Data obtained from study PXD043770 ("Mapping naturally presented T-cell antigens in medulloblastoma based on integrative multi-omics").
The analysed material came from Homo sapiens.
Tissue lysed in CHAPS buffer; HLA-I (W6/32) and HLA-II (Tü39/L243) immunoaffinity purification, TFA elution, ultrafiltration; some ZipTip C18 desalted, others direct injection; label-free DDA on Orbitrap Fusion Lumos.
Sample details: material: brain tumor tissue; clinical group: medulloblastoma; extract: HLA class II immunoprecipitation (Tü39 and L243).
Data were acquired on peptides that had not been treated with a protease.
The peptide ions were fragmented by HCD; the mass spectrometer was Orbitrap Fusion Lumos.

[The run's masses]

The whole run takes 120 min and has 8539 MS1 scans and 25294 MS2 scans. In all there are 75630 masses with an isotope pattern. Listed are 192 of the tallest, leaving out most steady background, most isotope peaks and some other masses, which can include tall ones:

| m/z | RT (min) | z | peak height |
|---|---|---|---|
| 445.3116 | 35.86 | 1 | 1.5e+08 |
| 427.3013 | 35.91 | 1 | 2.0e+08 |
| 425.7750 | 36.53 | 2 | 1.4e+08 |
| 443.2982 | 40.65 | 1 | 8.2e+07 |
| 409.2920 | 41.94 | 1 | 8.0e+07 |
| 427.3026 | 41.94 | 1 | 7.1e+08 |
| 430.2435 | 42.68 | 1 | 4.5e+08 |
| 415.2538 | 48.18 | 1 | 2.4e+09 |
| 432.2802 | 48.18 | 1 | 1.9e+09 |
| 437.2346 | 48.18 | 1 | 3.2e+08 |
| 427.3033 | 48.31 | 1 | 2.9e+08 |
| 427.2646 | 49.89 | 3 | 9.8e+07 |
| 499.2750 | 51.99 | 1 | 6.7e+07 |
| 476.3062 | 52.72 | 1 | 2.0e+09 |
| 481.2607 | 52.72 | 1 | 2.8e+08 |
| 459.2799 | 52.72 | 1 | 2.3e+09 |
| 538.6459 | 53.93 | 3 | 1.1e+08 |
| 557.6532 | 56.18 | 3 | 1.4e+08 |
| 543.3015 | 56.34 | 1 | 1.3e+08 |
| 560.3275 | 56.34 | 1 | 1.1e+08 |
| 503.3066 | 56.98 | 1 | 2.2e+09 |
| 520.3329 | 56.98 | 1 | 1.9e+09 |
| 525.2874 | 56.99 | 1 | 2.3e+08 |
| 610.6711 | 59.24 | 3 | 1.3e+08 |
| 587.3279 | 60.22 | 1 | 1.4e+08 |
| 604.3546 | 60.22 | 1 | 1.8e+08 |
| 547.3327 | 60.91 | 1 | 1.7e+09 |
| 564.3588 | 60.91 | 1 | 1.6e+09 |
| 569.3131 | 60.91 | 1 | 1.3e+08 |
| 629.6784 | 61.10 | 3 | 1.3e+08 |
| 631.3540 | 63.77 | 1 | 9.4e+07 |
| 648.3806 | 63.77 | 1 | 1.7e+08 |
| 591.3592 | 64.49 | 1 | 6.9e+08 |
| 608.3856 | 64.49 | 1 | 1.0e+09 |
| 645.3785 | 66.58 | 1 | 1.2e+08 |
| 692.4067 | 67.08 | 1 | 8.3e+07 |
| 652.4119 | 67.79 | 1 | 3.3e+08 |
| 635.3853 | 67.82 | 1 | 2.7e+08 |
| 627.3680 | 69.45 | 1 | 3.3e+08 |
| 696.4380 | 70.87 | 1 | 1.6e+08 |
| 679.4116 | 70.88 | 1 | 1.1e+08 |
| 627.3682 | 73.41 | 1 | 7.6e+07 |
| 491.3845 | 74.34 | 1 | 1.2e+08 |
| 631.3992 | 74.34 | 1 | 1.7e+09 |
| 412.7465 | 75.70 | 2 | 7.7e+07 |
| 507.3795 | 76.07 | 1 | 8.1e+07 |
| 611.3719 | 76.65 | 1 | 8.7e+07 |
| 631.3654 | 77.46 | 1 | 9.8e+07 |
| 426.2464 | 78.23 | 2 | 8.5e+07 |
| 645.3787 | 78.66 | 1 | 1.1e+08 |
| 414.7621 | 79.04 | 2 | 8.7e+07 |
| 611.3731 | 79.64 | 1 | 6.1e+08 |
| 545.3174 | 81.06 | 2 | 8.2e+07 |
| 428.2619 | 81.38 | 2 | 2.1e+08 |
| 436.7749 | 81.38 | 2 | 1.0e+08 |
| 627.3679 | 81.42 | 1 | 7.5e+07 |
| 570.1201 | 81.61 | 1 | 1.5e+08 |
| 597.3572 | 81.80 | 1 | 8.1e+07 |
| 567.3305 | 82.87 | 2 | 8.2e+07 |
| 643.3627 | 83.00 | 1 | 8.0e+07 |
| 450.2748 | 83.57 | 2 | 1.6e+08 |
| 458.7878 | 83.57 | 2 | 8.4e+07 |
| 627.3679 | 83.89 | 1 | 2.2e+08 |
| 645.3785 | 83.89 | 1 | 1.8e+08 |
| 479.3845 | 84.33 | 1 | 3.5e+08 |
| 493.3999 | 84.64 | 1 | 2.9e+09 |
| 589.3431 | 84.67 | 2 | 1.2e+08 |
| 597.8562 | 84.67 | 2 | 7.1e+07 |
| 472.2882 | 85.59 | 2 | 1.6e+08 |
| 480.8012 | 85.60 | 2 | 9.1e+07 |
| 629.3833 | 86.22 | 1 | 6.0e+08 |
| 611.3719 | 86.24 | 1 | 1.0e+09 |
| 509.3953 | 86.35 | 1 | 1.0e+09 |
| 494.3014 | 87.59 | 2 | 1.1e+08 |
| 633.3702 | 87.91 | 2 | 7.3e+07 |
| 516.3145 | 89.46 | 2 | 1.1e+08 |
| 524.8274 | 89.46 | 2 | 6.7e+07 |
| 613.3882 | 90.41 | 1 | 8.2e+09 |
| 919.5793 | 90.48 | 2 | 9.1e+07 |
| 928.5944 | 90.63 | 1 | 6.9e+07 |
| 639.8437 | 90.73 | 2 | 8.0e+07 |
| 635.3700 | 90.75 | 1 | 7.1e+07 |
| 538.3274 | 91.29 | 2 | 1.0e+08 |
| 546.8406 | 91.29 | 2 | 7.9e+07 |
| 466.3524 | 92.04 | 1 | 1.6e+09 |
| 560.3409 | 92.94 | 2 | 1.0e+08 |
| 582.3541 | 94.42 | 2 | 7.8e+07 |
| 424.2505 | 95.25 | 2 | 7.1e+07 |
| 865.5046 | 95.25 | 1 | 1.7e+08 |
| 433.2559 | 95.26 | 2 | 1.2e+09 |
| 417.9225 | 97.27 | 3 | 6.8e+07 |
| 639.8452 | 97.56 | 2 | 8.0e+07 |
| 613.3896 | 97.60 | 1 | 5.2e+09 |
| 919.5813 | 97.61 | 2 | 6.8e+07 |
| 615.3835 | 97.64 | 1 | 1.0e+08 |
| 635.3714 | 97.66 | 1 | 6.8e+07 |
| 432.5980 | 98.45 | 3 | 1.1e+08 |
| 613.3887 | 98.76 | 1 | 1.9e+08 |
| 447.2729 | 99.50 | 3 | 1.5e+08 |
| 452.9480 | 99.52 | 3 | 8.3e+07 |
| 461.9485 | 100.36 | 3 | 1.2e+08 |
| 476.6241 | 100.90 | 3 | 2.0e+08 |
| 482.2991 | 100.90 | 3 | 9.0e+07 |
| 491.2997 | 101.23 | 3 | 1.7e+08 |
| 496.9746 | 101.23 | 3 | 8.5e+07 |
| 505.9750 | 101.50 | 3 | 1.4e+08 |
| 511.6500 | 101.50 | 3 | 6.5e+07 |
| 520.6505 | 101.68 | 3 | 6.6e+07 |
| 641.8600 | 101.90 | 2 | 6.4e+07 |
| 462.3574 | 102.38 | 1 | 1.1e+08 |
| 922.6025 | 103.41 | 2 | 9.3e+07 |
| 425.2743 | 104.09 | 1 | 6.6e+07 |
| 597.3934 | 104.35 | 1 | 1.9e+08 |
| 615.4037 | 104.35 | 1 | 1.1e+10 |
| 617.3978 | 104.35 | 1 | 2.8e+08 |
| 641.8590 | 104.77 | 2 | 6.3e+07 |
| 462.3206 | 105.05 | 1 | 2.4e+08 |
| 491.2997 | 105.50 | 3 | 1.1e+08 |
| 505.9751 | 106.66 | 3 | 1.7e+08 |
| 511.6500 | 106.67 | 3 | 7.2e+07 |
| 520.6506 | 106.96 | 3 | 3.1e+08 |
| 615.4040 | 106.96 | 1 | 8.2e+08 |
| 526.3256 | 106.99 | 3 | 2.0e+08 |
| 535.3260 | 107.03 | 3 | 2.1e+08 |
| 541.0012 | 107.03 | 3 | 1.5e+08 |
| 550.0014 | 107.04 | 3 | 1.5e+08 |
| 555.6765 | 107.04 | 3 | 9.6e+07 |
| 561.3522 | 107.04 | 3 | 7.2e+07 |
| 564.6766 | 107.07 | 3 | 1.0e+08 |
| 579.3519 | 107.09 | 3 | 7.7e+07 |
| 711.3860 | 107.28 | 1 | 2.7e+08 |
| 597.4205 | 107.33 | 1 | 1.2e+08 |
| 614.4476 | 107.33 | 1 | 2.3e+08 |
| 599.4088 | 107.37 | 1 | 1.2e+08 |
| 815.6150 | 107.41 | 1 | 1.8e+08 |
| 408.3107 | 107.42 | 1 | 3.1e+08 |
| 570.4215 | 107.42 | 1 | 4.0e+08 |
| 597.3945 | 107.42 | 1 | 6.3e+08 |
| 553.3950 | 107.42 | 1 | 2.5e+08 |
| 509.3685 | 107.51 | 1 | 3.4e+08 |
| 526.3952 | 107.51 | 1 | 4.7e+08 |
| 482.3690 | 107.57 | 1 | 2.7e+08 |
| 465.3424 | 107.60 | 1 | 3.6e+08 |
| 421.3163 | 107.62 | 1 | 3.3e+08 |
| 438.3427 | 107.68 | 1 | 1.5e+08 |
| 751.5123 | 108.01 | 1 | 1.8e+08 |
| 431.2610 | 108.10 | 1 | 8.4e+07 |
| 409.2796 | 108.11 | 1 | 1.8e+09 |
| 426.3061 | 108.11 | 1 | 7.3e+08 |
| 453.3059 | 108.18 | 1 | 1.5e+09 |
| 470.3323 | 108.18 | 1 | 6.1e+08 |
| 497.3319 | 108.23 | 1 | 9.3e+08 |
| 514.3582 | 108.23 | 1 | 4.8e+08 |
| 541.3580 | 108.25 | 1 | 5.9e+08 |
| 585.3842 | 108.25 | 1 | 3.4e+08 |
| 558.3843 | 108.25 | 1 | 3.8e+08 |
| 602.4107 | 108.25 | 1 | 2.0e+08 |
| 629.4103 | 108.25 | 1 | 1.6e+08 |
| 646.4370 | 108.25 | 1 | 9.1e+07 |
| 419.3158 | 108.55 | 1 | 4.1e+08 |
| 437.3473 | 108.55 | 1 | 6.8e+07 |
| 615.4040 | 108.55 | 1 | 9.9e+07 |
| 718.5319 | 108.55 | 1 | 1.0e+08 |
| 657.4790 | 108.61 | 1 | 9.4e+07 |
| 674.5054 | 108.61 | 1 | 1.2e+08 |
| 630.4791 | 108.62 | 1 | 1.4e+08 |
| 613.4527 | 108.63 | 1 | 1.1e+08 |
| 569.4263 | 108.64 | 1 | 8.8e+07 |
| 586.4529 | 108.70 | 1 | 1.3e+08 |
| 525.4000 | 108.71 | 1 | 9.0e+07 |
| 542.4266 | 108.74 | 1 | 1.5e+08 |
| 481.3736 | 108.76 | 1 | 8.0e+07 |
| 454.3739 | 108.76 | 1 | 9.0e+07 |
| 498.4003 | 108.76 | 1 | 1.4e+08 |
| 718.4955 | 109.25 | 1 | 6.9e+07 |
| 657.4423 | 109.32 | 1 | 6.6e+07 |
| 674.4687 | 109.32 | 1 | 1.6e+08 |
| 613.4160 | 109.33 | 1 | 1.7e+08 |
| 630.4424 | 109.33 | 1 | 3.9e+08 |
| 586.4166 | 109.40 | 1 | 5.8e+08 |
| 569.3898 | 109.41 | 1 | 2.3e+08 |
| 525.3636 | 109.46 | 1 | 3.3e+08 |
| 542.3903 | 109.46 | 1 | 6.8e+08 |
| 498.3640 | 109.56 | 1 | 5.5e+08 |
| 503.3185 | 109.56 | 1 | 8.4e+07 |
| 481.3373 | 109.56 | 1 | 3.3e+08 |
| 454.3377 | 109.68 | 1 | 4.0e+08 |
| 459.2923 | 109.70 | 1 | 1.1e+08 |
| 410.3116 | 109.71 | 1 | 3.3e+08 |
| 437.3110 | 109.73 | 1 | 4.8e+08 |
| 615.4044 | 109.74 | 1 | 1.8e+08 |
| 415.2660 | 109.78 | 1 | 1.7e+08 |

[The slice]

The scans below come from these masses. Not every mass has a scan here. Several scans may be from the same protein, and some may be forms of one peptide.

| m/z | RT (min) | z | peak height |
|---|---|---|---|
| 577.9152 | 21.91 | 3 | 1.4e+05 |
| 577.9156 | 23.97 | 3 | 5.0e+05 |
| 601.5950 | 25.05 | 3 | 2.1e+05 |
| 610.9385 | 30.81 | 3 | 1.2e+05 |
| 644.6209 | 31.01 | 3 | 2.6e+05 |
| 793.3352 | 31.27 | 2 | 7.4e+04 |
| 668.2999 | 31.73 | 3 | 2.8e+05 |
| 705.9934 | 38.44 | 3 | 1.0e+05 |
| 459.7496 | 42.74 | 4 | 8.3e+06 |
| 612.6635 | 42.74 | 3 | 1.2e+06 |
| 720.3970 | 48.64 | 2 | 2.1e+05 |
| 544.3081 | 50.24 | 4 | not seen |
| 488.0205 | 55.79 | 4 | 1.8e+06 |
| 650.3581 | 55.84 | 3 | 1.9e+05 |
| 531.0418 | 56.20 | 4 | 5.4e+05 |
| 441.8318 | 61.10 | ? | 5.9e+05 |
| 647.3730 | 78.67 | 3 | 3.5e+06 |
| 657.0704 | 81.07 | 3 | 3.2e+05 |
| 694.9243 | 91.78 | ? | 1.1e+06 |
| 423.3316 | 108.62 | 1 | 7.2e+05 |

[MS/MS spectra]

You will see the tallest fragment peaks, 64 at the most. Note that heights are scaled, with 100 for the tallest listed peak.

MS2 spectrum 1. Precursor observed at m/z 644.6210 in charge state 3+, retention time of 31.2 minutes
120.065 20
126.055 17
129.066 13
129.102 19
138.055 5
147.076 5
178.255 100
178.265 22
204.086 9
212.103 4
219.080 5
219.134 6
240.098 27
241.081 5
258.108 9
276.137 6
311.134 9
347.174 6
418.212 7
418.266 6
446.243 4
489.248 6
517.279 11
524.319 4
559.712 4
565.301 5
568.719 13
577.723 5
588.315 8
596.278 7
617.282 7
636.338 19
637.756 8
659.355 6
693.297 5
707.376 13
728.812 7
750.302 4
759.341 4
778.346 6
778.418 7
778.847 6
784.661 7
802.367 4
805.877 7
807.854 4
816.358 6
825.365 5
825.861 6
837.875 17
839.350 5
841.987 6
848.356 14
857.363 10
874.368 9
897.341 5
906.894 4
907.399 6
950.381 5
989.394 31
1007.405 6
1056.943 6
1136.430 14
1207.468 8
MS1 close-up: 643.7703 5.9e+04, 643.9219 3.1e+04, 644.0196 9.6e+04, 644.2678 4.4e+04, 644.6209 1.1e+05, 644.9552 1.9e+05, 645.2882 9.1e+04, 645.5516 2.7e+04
Matches:
1. EQAERYDDM[Oxidation]ASAMKAVT | 98%
Protein: 14-3-3 protein eta (YWHAH, Q04917)
Marked peaks:
y(1)+	120.065
y(2)+	219.134
b(2)-H2O+	240.098
b(2)-NH3+	241.081
b(2)+	258.108
b(3)-H2O+	311.134
int. SAMK	418.212
y(4)+	418.266
b(9)-H2O++	568.719
b(9)++	577.723
b(5)-H2O+	596.278
y(7)+	707.376
b(6)-H2O+	759.341
y(8)+	778.418
y(15)-CH4SO++	805.877
y(15)++	837.875
b(15)-H2O++	848.356
b(15)++	857.363
b(7)-H2O+	874.368
b(16)++	906.894
b(16)++ 13C	907.399
b(8)-H2O+	989.394
b(8)+	1007.405
b(9)-H2O+	1136.430
b(10)-H2O+	1207.468

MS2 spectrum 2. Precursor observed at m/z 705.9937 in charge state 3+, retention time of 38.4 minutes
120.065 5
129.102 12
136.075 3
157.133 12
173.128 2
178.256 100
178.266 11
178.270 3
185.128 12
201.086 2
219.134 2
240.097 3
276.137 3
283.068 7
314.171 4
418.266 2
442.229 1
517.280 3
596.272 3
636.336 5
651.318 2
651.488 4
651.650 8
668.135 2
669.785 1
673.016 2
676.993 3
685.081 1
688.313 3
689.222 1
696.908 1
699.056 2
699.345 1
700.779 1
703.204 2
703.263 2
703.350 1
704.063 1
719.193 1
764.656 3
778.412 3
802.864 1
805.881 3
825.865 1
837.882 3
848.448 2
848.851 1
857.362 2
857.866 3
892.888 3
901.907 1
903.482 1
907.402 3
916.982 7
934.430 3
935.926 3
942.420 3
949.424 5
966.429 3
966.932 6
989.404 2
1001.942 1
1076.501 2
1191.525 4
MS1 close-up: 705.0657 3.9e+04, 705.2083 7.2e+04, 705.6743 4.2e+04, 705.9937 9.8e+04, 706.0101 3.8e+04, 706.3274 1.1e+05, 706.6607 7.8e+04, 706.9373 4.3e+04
Relative to scan 1, this peptide measures about 184.12 Da heavier. The peaks in common include that scan's y(1)+, y(2)+, y(4)+, y(8)+ and y(15)++. Shifted by that mass, divided by the ion's charge: that scan's b(2)+ to 442.229 (b(4)+ here), b(8)+ to 1191.525 (b(10)+ here), b(9)++ to 669.785 (b(11)++ here), b(15)++ to 949.424 (b(17)++ here).
Matches:
1. LAEQAERYDDM[Oxidation]ASAMKAVT | 95%
Protein: 14-3-3 protein eta (YWHAH, Q04917)
Marked peaks:
y(1)+	120.065
immonium Y	136.075
a(2)+	157.133
b(2)+	185.128
y(2)+	219.134
b(3)+	314.171
y(4)+	418.266
b(4)+	442.229
b(10)++	596.272
b(11)++	669.785
y(8)+	778.412
y(15)-CH4SO++	805.881
y(15)++	837.882
y(16)++	901.907
y(17)-CH4SO++	934.430
b(17)++	949.424
y(17)++	966.429
y(17)++ 13C	966.932
y(18)++	1001.942
b(9)+	1076.501
b(10)+	1191.525

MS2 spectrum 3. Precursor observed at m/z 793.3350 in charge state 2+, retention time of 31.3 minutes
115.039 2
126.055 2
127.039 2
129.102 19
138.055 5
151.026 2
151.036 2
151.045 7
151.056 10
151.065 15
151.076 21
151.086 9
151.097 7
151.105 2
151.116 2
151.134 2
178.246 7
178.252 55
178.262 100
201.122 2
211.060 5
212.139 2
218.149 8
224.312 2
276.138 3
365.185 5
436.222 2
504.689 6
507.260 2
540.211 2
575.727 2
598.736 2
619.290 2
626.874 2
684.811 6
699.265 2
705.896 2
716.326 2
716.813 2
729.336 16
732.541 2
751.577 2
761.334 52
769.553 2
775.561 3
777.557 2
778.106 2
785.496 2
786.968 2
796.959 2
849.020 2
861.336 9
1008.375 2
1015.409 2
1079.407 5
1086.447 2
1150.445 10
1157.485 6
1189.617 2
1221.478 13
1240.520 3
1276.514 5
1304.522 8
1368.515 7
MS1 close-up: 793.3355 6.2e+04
Matches:
1. [Gln->pyro-Glu]-QAERYDDMASAM[Oxidation]KA | 65%
2. [Gln->pyro-Glu]-QAERYDDMSAAM[Oxidation]KA | 15%
3. [Gln->pyro-Glu]-QAERYDDM[Oxidation]ASAMKA | 5%
Protein: 14-3-3 protein eta (YWHAH, Q04917), if the peptide is right
Marked peaks for the first candidate:
y(2)-NH3+	201.122
y(2)+	218.149
y(3)+	365.185
y(4)+	436.222
b(10)++	575.727
parent-CH4SO++	761.334
b(7)+	861.336
b(10)+	1150.445
b(11)+	1221.478
b(12)-CH4SO+	1304.522
b(12)+	1368.515

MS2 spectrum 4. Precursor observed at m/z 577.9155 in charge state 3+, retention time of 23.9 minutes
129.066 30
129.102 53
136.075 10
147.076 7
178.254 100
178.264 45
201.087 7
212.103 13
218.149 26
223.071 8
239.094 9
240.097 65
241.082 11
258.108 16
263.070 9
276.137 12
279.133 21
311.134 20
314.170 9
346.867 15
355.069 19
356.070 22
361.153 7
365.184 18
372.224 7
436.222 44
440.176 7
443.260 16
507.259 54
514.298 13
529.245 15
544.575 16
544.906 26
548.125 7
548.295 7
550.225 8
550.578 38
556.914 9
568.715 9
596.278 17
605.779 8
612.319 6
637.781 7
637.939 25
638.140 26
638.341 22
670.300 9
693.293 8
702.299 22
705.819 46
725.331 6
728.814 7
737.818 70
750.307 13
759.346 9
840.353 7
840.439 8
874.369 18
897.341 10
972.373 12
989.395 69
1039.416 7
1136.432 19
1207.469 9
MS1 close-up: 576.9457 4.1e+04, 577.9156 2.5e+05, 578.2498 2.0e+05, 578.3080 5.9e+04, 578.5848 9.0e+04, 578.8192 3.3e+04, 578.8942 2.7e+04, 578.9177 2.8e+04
Relative to scan 1, this peptide measures about 200.12 Da lighter. The peaks in common include that scan's b(2)+. Shifted by that mass, divided by the ion's charge: that scan's y(4)+ to 218.149 (y(2)+ here), y(15)++ to 737.818 (y(13)++ here).
Matches:
1. EQAERYDDMASAM[Oxidation]KA | 65%
2. EQAERYDDM[Oxidation]ASAMKA | 35%
These differ only in where the modification sits.
Protein: 14-3-3 protein eta (YWHAH, Q04917)
Marked peaks for the first candidate:
immonium Y	136.075
y(2)+	218.149
b(2)-H2O+	240.097
b(2)-NH3+	241.082
b(2)+	258.108
b(3)-H2O+	311.134
int. MASA	361.153
y(3)+	365.184
y(4)-CH4SO+	372.224
y(4)+	436.222
b(4)-H2O+	440.176
int. RYDD	550.225
b(5)-H2O+	596.278
y(11)-CH4SO++	605.779
y(11)++	637.781
y(12)-CH4SO++	670.300
y(12)-H2O++	693.293
y(12)++	702.299
y(13)-CH4SO++	705.819
y(7)+	725.331
y(13)-H2O++	728.814
y(13)++	737.818
b(6)-H2O+	759.346
y(8)+	840.353
b(7)-H2O+	874.369
b(8)-H2O+	989.395

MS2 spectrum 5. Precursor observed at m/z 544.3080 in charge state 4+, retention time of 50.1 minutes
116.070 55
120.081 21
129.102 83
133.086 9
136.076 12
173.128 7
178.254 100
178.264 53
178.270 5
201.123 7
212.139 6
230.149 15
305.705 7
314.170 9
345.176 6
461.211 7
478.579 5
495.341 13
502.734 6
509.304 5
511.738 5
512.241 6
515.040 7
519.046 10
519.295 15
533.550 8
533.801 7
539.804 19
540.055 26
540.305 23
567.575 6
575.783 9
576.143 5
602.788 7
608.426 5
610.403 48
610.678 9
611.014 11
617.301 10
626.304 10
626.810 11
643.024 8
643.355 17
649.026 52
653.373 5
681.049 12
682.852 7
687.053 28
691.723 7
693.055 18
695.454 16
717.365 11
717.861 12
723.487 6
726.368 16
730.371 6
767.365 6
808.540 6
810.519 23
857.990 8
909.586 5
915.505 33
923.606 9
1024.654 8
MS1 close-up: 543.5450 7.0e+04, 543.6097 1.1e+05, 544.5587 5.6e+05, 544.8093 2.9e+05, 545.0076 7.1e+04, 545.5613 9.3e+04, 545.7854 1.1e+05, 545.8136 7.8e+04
Matches:
1. TKDTYRHTFTLSLPRLKP | 99%
Protein: Macrophage colony-stimulating factor 1 receptor (CSF1R, P07333)
Marked peaks:
y(1)+	116.070
immonium F	120.081
immonium Y	136.076
int. LS-CO	173.128
int. LS	201.123
b(2)-H2O+	212.139
b(2)+	230.149
y(5)++	305.705
b(3)+	345.176
y(4)-H2O+	495.341
y(17)++++	519.046
y(17)++++ 13C	519.295
parent-H2O++++	539.804
parent-NH3++++	540.055
parent-NH3++++ 13C	540.305
b(9)++	575.783
y(5)+	610.403
y(15)+++	610.678
y(15)+++ 13C	611.014
b(10)-H2O++	617.301
b(10)++	626.304
b(10)++ 13C	626.810
y(16)+++	649.026
b(11)++	682.852
b(17)+++	687.053
y(17)+++	691.723
b(12)-H2O++	717.365
b(12)-NH3++	717.861
y(6)+	723.487
b(12)++	726.368
y(7)+	810.519
y(8)+	923.606
y(9)+	1024.654

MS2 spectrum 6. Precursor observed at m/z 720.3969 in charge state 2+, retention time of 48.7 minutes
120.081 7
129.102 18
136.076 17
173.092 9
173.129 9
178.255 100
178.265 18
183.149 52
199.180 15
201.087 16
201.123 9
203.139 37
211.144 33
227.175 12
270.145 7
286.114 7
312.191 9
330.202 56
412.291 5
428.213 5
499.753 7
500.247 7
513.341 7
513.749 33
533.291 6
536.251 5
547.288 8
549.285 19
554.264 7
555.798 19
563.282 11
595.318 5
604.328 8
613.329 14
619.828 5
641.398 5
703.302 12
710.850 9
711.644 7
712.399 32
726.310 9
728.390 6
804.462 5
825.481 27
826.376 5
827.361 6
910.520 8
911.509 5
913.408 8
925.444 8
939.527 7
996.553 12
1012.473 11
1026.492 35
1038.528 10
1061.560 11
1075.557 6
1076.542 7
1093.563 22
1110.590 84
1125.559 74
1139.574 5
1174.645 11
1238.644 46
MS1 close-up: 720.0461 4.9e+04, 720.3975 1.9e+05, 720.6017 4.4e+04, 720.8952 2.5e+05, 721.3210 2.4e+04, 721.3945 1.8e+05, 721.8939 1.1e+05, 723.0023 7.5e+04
Matches:
1. AENGKLVINGNPIT | 99%
Protein: Glyceraldehyde-3-phosphate dehydrogenase (GAPDH, P04406)
Marked peaks:
a(2)+	173.092
b(2)+	201.087
int. NGN	286.114
y(3)-H2O+	312.191
y(3)+	330.202
b(5)+	500.247
b(11)-NH3++	547.288
b(11)++	555.798
b(6)-H2O+	595.318
b(12)++	604.328
b(6)+	613.329
b(7)+	712.399
y(7)+	728.390
b(8)+	825.481
b(9)+	939.527
b(10)+	996.553
b(11)-NH3+	1093.563
b(11)+	1110.590

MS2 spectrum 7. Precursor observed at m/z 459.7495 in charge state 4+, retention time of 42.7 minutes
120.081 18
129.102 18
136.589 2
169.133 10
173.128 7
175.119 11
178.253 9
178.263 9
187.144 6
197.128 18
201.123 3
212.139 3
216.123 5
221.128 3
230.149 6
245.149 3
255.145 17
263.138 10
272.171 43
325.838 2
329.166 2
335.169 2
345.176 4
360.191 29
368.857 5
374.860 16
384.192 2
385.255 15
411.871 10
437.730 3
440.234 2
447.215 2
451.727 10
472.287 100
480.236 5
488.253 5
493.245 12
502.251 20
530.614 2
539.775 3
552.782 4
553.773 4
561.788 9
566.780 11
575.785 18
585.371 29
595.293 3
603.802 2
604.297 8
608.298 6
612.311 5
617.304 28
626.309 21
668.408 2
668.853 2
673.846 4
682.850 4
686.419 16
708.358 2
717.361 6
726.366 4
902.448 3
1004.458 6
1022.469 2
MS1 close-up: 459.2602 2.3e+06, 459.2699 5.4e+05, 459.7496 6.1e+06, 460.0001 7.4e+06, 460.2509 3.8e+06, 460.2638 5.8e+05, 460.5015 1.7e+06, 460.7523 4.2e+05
Compared with scan 5, the neutral mass is about 338.23 Da lighter. The peaks in common include scan 5's b(2)+, b(3)+, b(9)++, b(10)++, b(11)++ and b(12)++. Moved by the same mass, divided by the ion's charge: that scan's y(5)+ to 272.171 (y(2)+ here), y(5)++ to 136.589 (y(2)++ here), y(6)+ to 385.255 (y(3)+ here), y(7)+ to 472.287 (y(4)+ here), y(8)+ to 585.371 (y(5)+ here).
Matches:
1. TKDTYRHTFTLSLPR | 98%
Protein: Macrophage colony-stimulating factor 1 receptor (CSF1R, P07333)
Marked peaks:
immonium F	120.081
y(2)++	136.589
int. LS-CO	173.128
y(1)+	175.119
int. LS	201.123
b(2)-H2O+	212.139
b(2)+	230.149
y(2)-NH3+	255.145
y(2)+	272.171
b(8)+++	335.169
b(3)+	345.176
b(9)+++	384.192
y(3)+	385.255
b(7)++	451.727
y(4)+	472.287
b(8)-H2O++	493.245
b(8)++	502.251
b(9)-H2O++	566.780
b(9)++	575.785
y(5)+	585.371
b(10)-H2O++	617.304
b(10)++	626.309
y(6)-H2O+	668.408
b(11)-H2O++	673.846
b(11)++	682.850
y(6)+	686.419
b(12)-H2O++	717.361
b(12)++	726.366
b(7)+	902.448

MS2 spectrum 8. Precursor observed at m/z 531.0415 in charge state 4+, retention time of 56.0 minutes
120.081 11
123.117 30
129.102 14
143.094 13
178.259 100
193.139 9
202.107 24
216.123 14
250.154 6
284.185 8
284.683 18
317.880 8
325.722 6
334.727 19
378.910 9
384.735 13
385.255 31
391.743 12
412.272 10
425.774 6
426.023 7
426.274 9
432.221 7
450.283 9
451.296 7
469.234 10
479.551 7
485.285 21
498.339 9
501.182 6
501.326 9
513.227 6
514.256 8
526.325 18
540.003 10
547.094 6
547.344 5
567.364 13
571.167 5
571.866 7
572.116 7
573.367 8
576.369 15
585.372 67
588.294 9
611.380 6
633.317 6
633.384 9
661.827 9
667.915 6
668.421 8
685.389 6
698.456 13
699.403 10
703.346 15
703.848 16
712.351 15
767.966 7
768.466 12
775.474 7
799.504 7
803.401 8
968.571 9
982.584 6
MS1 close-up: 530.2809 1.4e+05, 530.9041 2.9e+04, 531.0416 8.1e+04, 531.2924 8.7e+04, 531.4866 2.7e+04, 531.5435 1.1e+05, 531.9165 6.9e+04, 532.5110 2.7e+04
Matches:
1. ATTKDTYRHTFTLSLPRL | 90%
Protein: Macrophage colony-stimulating factor 1 receptor (CSF1R, P07333)
Marked peaks:
immonium F	120.081
y(5)-H2O++	284.185
y(3)+	385.255
y(7)-NH3++	391.743
y(4)+	498.339
y(5)-H2O+	567.364
y(5)+	585.372
b(10)++	588.294
b(11)++	661.827
y(6)+	698.456
b(12)-H2O++	703.346
b(12)-H2O++ 13C	703.848
b(12)++	712.351
y(7)+	799.504
b(14)-H2O++	803.401

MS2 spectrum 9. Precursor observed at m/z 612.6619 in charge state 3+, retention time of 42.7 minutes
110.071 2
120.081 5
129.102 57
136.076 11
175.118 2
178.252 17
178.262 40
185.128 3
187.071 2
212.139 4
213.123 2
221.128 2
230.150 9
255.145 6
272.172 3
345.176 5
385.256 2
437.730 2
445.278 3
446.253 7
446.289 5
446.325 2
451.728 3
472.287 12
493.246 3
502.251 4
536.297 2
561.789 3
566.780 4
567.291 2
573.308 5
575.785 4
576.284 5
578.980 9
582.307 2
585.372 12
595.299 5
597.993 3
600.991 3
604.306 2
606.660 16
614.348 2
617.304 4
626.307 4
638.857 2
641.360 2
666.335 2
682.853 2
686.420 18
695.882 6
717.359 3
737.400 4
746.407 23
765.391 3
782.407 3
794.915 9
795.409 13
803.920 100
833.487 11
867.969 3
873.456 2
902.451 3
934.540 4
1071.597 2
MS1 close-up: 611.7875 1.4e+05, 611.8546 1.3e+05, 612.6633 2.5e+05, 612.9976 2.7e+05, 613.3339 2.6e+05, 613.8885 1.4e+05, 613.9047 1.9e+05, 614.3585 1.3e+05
Same neutral mass as scan 7, at another charge and at about the same time. Recurring here: that scan's b(10)++, b(11)++, y(1)+, y(2)+, y(3)+, y(4)+, y(5)+ and y(6)+.
Matches:
1. TKDTYRHTFTLSLPR | 99%
Protein: Macrophage colony-stimulating factor 1 receptor (CSF1R, P07333)
Marked peaks:
immonium H	110.071
immonium F	120.081
immonium Y	136.076
y(1)+	175.118
b(2)-H2O+	212.139
b(2)-NH3+	213.123
b(2)+	230.150
y(2)-NH3+	255.145
y(2)+	272.172
b(3)+	345.176
y(3)+	385.256
b(7)++	451.728
y(4)+	472.287
b(8)-H2O++	493.246
b(8)++	502.251
y(9)++	536.297
b(9)-H2O++	566.780
b(9)++	575.785
y(14)+++	578.980
y(5)+	585.372
parent-H2O+++	606.660
y(10)++	614.348
b(10)-H2O++	617.304
b(10)++	626.307
b(11)++	682.853
y(6)+	686.420
y(11)++	695.882
b(12)-H2O++	717.359
y(12)-H2O++	737.400
y(12)++	746.407
b(6)+	765.391
y(13)-H2O++	794.915
y(13)-NH3++	795.409
y(13)++	803.920
y(7)+	833.487
y(14)++	867.969
b(7)+	902.451
y(8)+	934.540
y(9)+	1071.597

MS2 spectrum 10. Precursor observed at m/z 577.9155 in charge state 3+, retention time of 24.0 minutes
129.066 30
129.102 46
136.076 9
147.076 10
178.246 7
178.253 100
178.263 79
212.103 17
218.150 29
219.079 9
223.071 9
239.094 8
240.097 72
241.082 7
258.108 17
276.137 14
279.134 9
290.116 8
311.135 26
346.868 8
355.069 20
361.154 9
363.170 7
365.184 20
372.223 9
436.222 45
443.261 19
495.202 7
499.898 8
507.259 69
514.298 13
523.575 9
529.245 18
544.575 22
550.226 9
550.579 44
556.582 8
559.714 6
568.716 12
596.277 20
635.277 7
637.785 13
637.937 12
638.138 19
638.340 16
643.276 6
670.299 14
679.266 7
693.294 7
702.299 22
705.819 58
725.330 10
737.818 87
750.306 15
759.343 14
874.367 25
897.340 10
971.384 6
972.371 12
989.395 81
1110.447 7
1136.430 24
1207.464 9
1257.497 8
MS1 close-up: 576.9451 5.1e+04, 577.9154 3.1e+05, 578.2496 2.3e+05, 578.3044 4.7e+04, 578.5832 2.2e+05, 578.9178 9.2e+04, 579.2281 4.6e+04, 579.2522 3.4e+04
Compared with scan 1, this peptide measures about 200.12 Da lighter. The peaks in common include scan 1's b(2)+. Moved by the same mass, divided by the ion's charge: that scan's y(4)+ to 218.150 (y(2)+ here), y(7)+ to 507.259 (y(5)+ here), y(15)++ to 737.818 (y(13)++ here).
Matches:
1. EQAERYDDM[Oxidation]ASAMKA | 50%
2. EQAERYDDMASAM[Oxidation]KA | 40%
These differ only in where the modification sits.
Protein: 14-3-3 protein eta (YWHAH, Q04917)
Marked peaks for the first candidate:
immonium Y	136.076
y(2)+	218.150
int. M[Oxidation]A	219.079
b(2)-H2O+	240.097
b(2)-NH3+	241.082
b(2)+	258.108
int. SAM	290.116
b(3)-H2O+	311.135
int. ASAM	361.154
y(7)++	363.170
b(8)-H2O++	495.202
y(5)+	507.259
int. RYDD	550.226
parent-CH4SO+++	556.582
b(9)-H2O++	568.716
b(5)-H2O+	596.277
y(12)-CH4SO++	670.299
y(12)-H2O++	693.294
y(12)++	702.299
y(13)-CH4SO++	705.819
y(7)+	725.330
y(13)++	737.818
b(6)-H2O+	759.343
b(7)-H2O+	874.367
b(8)-H2O+	989.395
b(9)-H2O+	1136.430
b(10)-H2O+	1207.464

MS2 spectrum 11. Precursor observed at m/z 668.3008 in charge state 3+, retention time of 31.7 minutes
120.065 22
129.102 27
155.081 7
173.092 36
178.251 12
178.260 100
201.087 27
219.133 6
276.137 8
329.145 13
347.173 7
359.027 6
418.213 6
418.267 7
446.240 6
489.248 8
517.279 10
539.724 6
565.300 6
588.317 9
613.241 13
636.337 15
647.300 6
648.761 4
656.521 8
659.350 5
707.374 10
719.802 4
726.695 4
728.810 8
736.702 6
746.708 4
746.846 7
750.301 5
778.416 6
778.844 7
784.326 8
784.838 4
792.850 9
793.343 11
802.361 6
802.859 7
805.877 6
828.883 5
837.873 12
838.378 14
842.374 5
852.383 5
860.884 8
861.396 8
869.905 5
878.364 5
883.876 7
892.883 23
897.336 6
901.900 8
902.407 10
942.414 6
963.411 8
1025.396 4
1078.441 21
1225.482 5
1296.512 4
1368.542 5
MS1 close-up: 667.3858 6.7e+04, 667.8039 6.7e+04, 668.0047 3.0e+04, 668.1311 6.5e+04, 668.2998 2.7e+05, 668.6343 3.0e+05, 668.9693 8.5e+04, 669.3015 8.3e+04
Compared with scan 1, this peptide measures about 71.04 Da heavier. Shared peaks include that scan's y(1)+, y(2)+, y(4)+, y(7)+, y(8)+ and y(15)++. Moved by the same mass, divided by the ion's charge: that scan's b(2)+ to 329.145 (b(3)+ here), b(8)+ to 1078.441 (b(9)+ here), b(9)++ to 613.241 (b(10)++ here), b(15)++ to 892.883 (b(16)++ here), b(16)++ to 942.414 (b(17)++ here).
Matches:
1. AEQAERYDDM[Oxidation]ASAMKAVT | 98%
Protein: 14-3-3 protein eta (YWHAH, Q04917)
Marked peaks:
y(1)+	120.065
a(2)+	173.092
b(2)+	201.087
y(2)+	219.133
b(3)+	329.145
int. SAMK	418.213
y(4)+	418.267
b(9)++	539.724
b(10)++	613.241
b(11)++	648.761
y(7)+	707.374
y(8)+	778.416
y(14)-H2O++	793.343
y(14)++	802.361
y(14)++ 13C	802.859
y(15)-CH4SO++	805.877
y(15)++	837.873
y(15)++ 13C	838.378
y(16)-CH4SO++	869.905
b(16)-H2O++	883.876
b(16)++	892.883
y(16)++	901.900
y(16)++ 13C	902.407
b(17)++	942.414
b(8)+	963.411
b(9)+	1078.441
b(10)+	1225.482
b(11)+	1296.512

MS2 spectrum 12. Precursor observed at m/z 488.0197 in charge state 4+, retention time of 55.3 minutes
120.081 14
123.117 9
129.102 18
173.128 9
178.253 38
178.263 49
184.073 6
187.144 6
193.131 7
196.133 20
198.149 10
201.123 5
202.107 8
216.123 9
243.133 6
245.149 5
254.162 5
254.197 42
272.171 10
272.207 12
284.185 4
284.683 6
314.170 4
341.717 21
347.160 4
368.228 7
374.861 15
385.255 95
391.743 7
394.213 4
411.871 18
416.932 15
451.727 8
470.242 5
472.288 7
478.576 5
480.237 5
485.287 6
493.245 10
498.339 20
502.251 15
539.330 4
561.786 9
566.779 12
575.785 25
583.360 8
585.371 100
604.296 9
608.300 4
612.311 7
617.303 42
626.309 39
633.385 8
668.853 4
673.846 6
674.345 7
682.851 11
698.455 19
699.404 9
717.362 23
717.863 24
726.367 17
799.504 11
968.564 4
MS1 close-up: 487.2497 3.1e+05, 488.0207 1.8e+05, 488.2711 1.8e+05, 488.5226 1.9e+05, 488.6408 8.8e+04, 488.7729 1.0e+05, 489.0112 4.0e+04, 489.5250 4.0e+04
Against scan 7, this peptide measures about 113.08 Da heavier. The peaks in common include that scan's b(7)++, b(8)++, b(9)++, b(10)++, b(11)++ and b(12)++. Moved by the same mass, divided by the ion's charge: that scan's y(2)+ to 385.255 (y(3)+ here), y(2)++ to 193.131 (y(3)++ here), y(3)+ to 498.339 (y(4)+ here), y(4)+ to 585.371 (y(5)+ here), y(5)+ to 698.455 (y(6)+ here).
Matches:
1. TKDTYRHTFTLSLPRL | 90%
Protein: Macrophage colony-stimulating factor 1 receptor (CSF1R, P07333)
Marked peaks:
immonium F	120.081
int. LS-CO	173.128
y(3)++	193.131
int. LS	201.123
int. PR	254.162
y(5)-H2O++	284.185
y(3)-NH3+	368.228
y(3)+	385.255
y(7)-NH3++	391.743
b(7)++	451.727
b(8)-H2O++	493.245
y(4)+	498.339
b(8)++	502.251
b(9)-H2O++	566.779
b(9)++	575.785
y(5)+	585.371
b(10)-H2O++	617.303
b(10)++	626.309
b(11)-H2O++	673.846
b(11)-H2O++ 13C	674.345
b(11)++	682.851
y(6)+	698.455
b(12)-H2O++	717.362
b(12)-H2O++ 13C	717.863
b(12)++	726.367
y(7)+	799.504

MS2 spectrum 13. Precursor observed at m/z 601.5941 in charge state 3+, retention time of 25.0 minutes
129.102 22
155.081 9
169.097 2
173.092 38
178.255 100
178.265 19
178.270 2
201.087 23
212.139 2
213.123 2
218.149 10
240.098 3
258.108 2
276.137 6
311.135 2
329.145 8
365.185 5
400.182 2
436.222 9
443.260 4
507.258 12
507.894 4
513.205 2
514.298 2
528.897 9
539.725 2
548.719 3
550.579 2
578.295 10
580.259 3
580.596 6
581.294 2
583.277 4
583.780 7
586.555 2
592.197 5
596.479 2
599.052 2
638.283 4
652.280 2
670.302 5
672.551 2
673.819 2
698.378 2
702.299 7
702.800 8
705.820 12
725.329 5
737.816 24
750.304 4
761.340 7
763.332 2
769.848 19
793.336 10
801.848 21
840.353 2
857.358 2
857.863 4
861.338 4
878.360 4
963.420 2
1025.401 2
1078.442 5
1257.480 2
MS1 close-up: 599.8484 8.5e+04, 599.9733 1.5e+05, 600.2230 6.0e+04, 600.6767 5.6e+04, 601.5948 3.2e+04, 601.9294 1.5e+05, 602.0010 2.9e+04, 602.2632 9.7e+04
Compared with scan 11, the neutral mass is about 200.12 Da lighter. Shared peaks include that scan's b(2)+, b(3)+, b(8)+, b(9)+ and b(9)++. Shifted by that mass, divided by the ion's charge: scan 11's y(4)+ to 218.149 (y(2)+ here), y(7)+ to 507.258 (y(5)+ here), y(8)+ to 578.295 (y(6)+ here), y(14)++ to 702.299 (y(12)++ here), y(15)++ to 737.816 (y(13)++ here).
Matches:
1. AEQAERYDDM[Oxidation]ASAMKA | 70%
2. AEQAERYDDMASAM[Oxidation]KA | 25%
These differ only in where the modification sits.
Protein: 14-3-3 protein eta (YWHAH, Q04917)
Marked peaks for the first candidate:
a(2)+	173.092
b(2)+	201.087
y(2)+	218.149
b(3)-H2O+	311.135
b(3)+	329.145
b(4)+	400.182
y(5)+	507.258
b(9)++	539.725
y(6)+	578.295
parent-CH4SO+++	580.259
parent-CH4SO+++ 13C	580.596
y(12)-CH4SO++	670.302
y(12)++	702.299
y(12)++ 13C	702.800
y(13)-CH4SO++	705.820
y(7)+	725.329
y(13)++	737.816
y(14)-CH4SO++	769.848
y(14)-NH3++	793.336
y(14)++	801.848
y(8)+	840.353
b(15)++	857.358
y(15)-NH3++	857.863
b(8)+	963.420
b(9)+	1078.442

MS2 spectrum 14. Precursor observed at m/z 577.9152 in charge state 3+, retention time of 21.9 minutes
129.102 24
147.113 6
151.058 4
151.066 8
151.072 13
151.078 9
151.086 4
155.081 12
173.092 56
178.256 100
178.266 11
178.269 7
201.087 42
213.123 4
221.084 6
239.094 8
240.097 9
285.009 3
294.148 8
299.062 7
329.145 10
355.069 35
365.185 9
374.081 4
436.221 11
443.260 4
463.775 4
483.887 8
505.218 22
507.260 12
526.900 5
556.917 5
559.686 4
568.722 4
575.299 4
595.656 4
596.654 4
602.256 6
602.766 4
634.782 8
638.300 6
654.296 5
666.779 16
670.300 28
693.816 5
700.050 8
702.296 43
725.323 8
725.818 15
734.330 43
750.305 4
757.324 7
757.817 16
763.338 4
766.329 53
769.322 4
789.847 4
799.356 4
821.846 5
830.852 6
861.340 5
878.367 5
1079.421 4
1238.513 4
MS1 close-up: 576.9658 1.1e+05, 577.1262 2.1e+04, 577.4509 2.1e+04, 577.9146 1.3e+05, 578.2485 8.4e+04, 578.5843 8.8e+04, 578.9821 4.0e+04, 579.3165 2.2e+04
Compared with scan 11, the neutral mass is about 271.16 Da lighter. The peaks in common include scan 11's b(2)+ and b(3)+. Shifted by that mass, divided by the ion's charge: scan 11's y(4)+ to 147.113 (y(1)+ here), y(7)+ to 436.221 (y(4)+ here), y(8)+ to 507.260 (y(5)+ here), y(14)++ to 666.779 (y(11)++ here), y(15)++ to 702.296 (y(12)++ here).
Matches:
1. AEQAERYDDM[Oxidation]ASAMK | 55%
2. AEQAERYDDMASAM[Oxidation]K | 40%
These differ only in where the modification sits.
Protein: 14-3-3 protein eta (YWHAH, Q04917)
Marked peaks for the first candidate:
y(1)-H2O+	129.102
y(1)+	147.113
a(2)+	173.092
b(2)+	201.087
b(3)+	329.145
y(4)+	436.221
y(5)+	507.260
y(10)++	602.256
y(11)-CH4SO++	634.782
y(6)+	654.296
y(11)++	666.779
y(12)-CH4SO++	670.300
y(12)++	702.296
y(13)-CH4SO++	734.330
y(13)-H2O++	757.324
y(13)-NH3++	757.817
y(13)++	766.329
y(7)+	769.322
y(14)-H2O++	821.846
y(14)++	830.852

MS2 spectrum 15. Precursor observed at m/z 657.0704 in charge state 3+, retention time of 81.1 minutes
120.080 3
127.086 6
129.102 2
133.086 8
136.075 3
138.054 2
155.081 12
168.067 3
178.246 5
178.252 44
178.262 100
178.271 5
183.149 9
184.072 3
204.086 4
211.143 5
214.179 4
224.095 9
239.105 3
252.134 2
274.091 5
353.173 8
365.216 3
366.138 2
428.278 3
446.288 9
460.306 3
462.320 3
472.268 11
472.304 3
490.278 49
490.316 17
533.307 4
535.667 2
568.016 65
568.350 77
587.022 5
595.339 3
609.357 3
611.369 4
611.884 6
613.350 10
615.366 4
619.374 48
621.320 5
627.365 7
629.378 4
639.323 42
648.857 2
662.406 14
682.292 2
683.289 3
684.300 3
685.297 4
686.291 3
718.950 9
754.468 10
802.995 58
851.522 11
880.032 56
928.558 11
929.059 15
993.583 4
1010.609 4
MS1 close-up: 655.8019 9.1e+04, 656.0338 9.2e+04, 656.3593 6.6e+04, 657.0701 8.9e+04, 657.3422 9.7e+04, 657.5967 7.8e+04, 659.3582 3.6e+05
Matches:
1. IPGPPALTLVPAELVRIRG | 99%
Protein: Macrophage colony-stimulating factor 1 receptor (CSF1R, P07333)
Marked peaks:
a(2)+	183.149
b(2)+	211.143
int. PGP	252.134
b(4)+	365.216
b(6)+	533.307
y(16)+++	568.016
y(16)+++ 13C	568.350
y(17)+++	587.022
y(11)++	611.884
y(18)+++	619.374
y(12)++	662.406
y(13)++	718.950
y(14)++	754.468
y(15)++	802.995
y(16)++	851.522
y(17)++	880.032
y(18)++	928.558
y(18)++ 13C	929.059
y(9)-NH3+	993.583
y(9)+	1010.609

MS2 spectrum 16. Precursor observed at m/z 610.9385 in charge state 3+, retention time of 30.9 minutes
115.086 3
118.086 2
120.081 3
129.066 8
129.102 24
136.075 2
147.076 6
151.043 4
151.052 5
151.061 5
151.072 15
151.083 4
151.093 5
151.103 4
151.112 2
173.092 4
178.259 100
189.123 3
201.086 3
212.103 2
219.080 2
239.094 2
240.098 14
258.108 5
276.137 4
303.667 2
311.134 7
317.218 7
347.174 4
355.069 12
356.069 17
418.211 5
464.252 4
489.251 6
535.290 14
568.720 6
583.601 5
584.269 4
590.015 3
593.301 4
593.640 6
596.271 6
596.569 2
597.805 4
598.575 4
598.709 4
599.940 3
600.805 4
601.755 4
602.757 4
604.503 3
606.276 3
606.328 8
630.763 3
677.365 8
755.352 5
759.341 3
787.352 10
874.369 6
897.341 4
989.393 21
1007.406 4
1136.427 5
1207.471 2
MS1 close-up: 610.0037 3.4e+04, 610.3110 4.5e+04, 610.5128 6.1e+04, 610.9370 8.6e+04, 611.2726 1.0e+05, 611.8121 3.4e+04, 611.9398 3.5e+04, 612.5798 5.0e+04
Against scan 1, this peptide measures about 101.05 Da lighter. Recurring here: scan 1's b(2)+ and b(8)+. Shifted by that mass, divided by the ion's charge: that scan's y(2)+ to 118.086 (y(1)+ here), y(4)+ to 317.218 (y(3)+ here), y(7)+ to 606.328 (y(6)+ here), y(8)+ to 677.365 (y(7)+ here), y(15)++ to 787.352 (y(14)++ here).
Matches:
1. EQAERYDDM[Oxidation]ASAMKAV | 90%
Protein: 14-3-3 protein eta (YWHAH, Q04917)
Marked peaks:
y(1)+	118.086
immonium Y	136.075
y(2)+	189.123
b(2)-H2O+	240.098
b(2)+	258.108
y(6)++	303.667
b(3)-H2O+	311.134
y(3)+	317.218
int. SAMK	418.211
b(9)-H2O++	568.720
y(6)+	606.328
y(7)+	677.365
y(14)-CH4SO++	755.352
b(6)-H2O+	759.341
y(14)++	787.352
b(7)-H2O+	874.369
b(8)-H2O+	989.393
b(8)+	1007.406
b(9)-H2O+	1136.427
b(10)-H2O+	1207.471

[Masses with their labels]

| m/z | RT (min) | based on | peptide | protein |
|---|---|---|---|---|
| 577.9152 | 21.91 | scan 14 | AEQAERYDDM[Oxidation]ASAMK (site uncertain) | YWHAH |
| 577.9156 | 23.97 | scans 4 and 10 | EQAERYDDMASAM[Oxidation]KA (site uncertain) | YWHAH |
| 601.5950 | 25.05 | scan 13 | AEQAERYDDM[Oxidation]ASAMKA (site uncertain) | YWHAH |
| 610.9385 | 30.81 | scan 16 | EQAERYDDM[Oxidation]ASAMKAV | YWHAH |
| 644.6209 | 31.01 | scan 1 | EQAERYDDM[Oxidation]ASAMKAVT | YWHAH |
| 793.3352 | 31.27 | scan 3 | [Gln->pyro-Glu]-QAERYDDMASAM[Oxidation]KA (uncertain) | YWHAH, if the peptide is right |
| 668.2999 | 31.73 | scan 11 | AEQAERYDDM[Oxidation]ASAMKAVT | YWHAH |
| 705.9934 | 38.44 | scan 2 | LAEQAERYDDM[Oxidation]ASAMKAVT | YWHAH |
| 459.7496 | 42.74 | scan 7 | TKDTYRHTFTLSLPR | CSF1R |
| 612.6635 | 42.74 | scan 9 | TKDTYRHTFTLSLPR | CSF1R |
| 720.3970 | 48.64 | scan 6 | AENGKLVINGNPIT | GAPDH |
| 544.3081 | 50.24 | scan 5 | TKDTYRHTFTLSLPRLKP | CSF1R |
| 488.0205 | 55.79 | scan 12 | TKDTYRHTFTLSLPRL | CSF1R |
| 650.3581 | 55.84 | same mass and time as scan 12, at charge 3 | TKDTYRHTFTLSLPRL | CSF1R |
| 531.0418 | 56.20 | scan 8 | ATTKDTYRHTFTLSLPRL | CSF1R |
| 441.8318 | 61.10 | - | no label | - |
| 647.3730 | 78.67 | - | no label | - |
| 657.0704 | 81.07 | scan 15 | IPGPPALTLVPAELVRIRG | CSF1R |
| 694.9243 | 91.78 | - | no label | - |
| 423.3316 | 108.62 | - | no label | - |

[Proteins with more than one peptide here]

- Scans 1, 2, 4, 10, 11, 13, 14 and 16: 7 peptides of 14-3-3 protein eta (YWHAH, Q04917). These scans cover residues 13-31 of its 246 residues. Scan 3 may belong here too.
- Scans 5, 7, 8, 9, 12 and 15: 5 peptides of Macrophage colony-stimulating factor 1 receptor (CSF1R, P07333). These scans cover residues 199-217 and 354-373 of its 972 residues.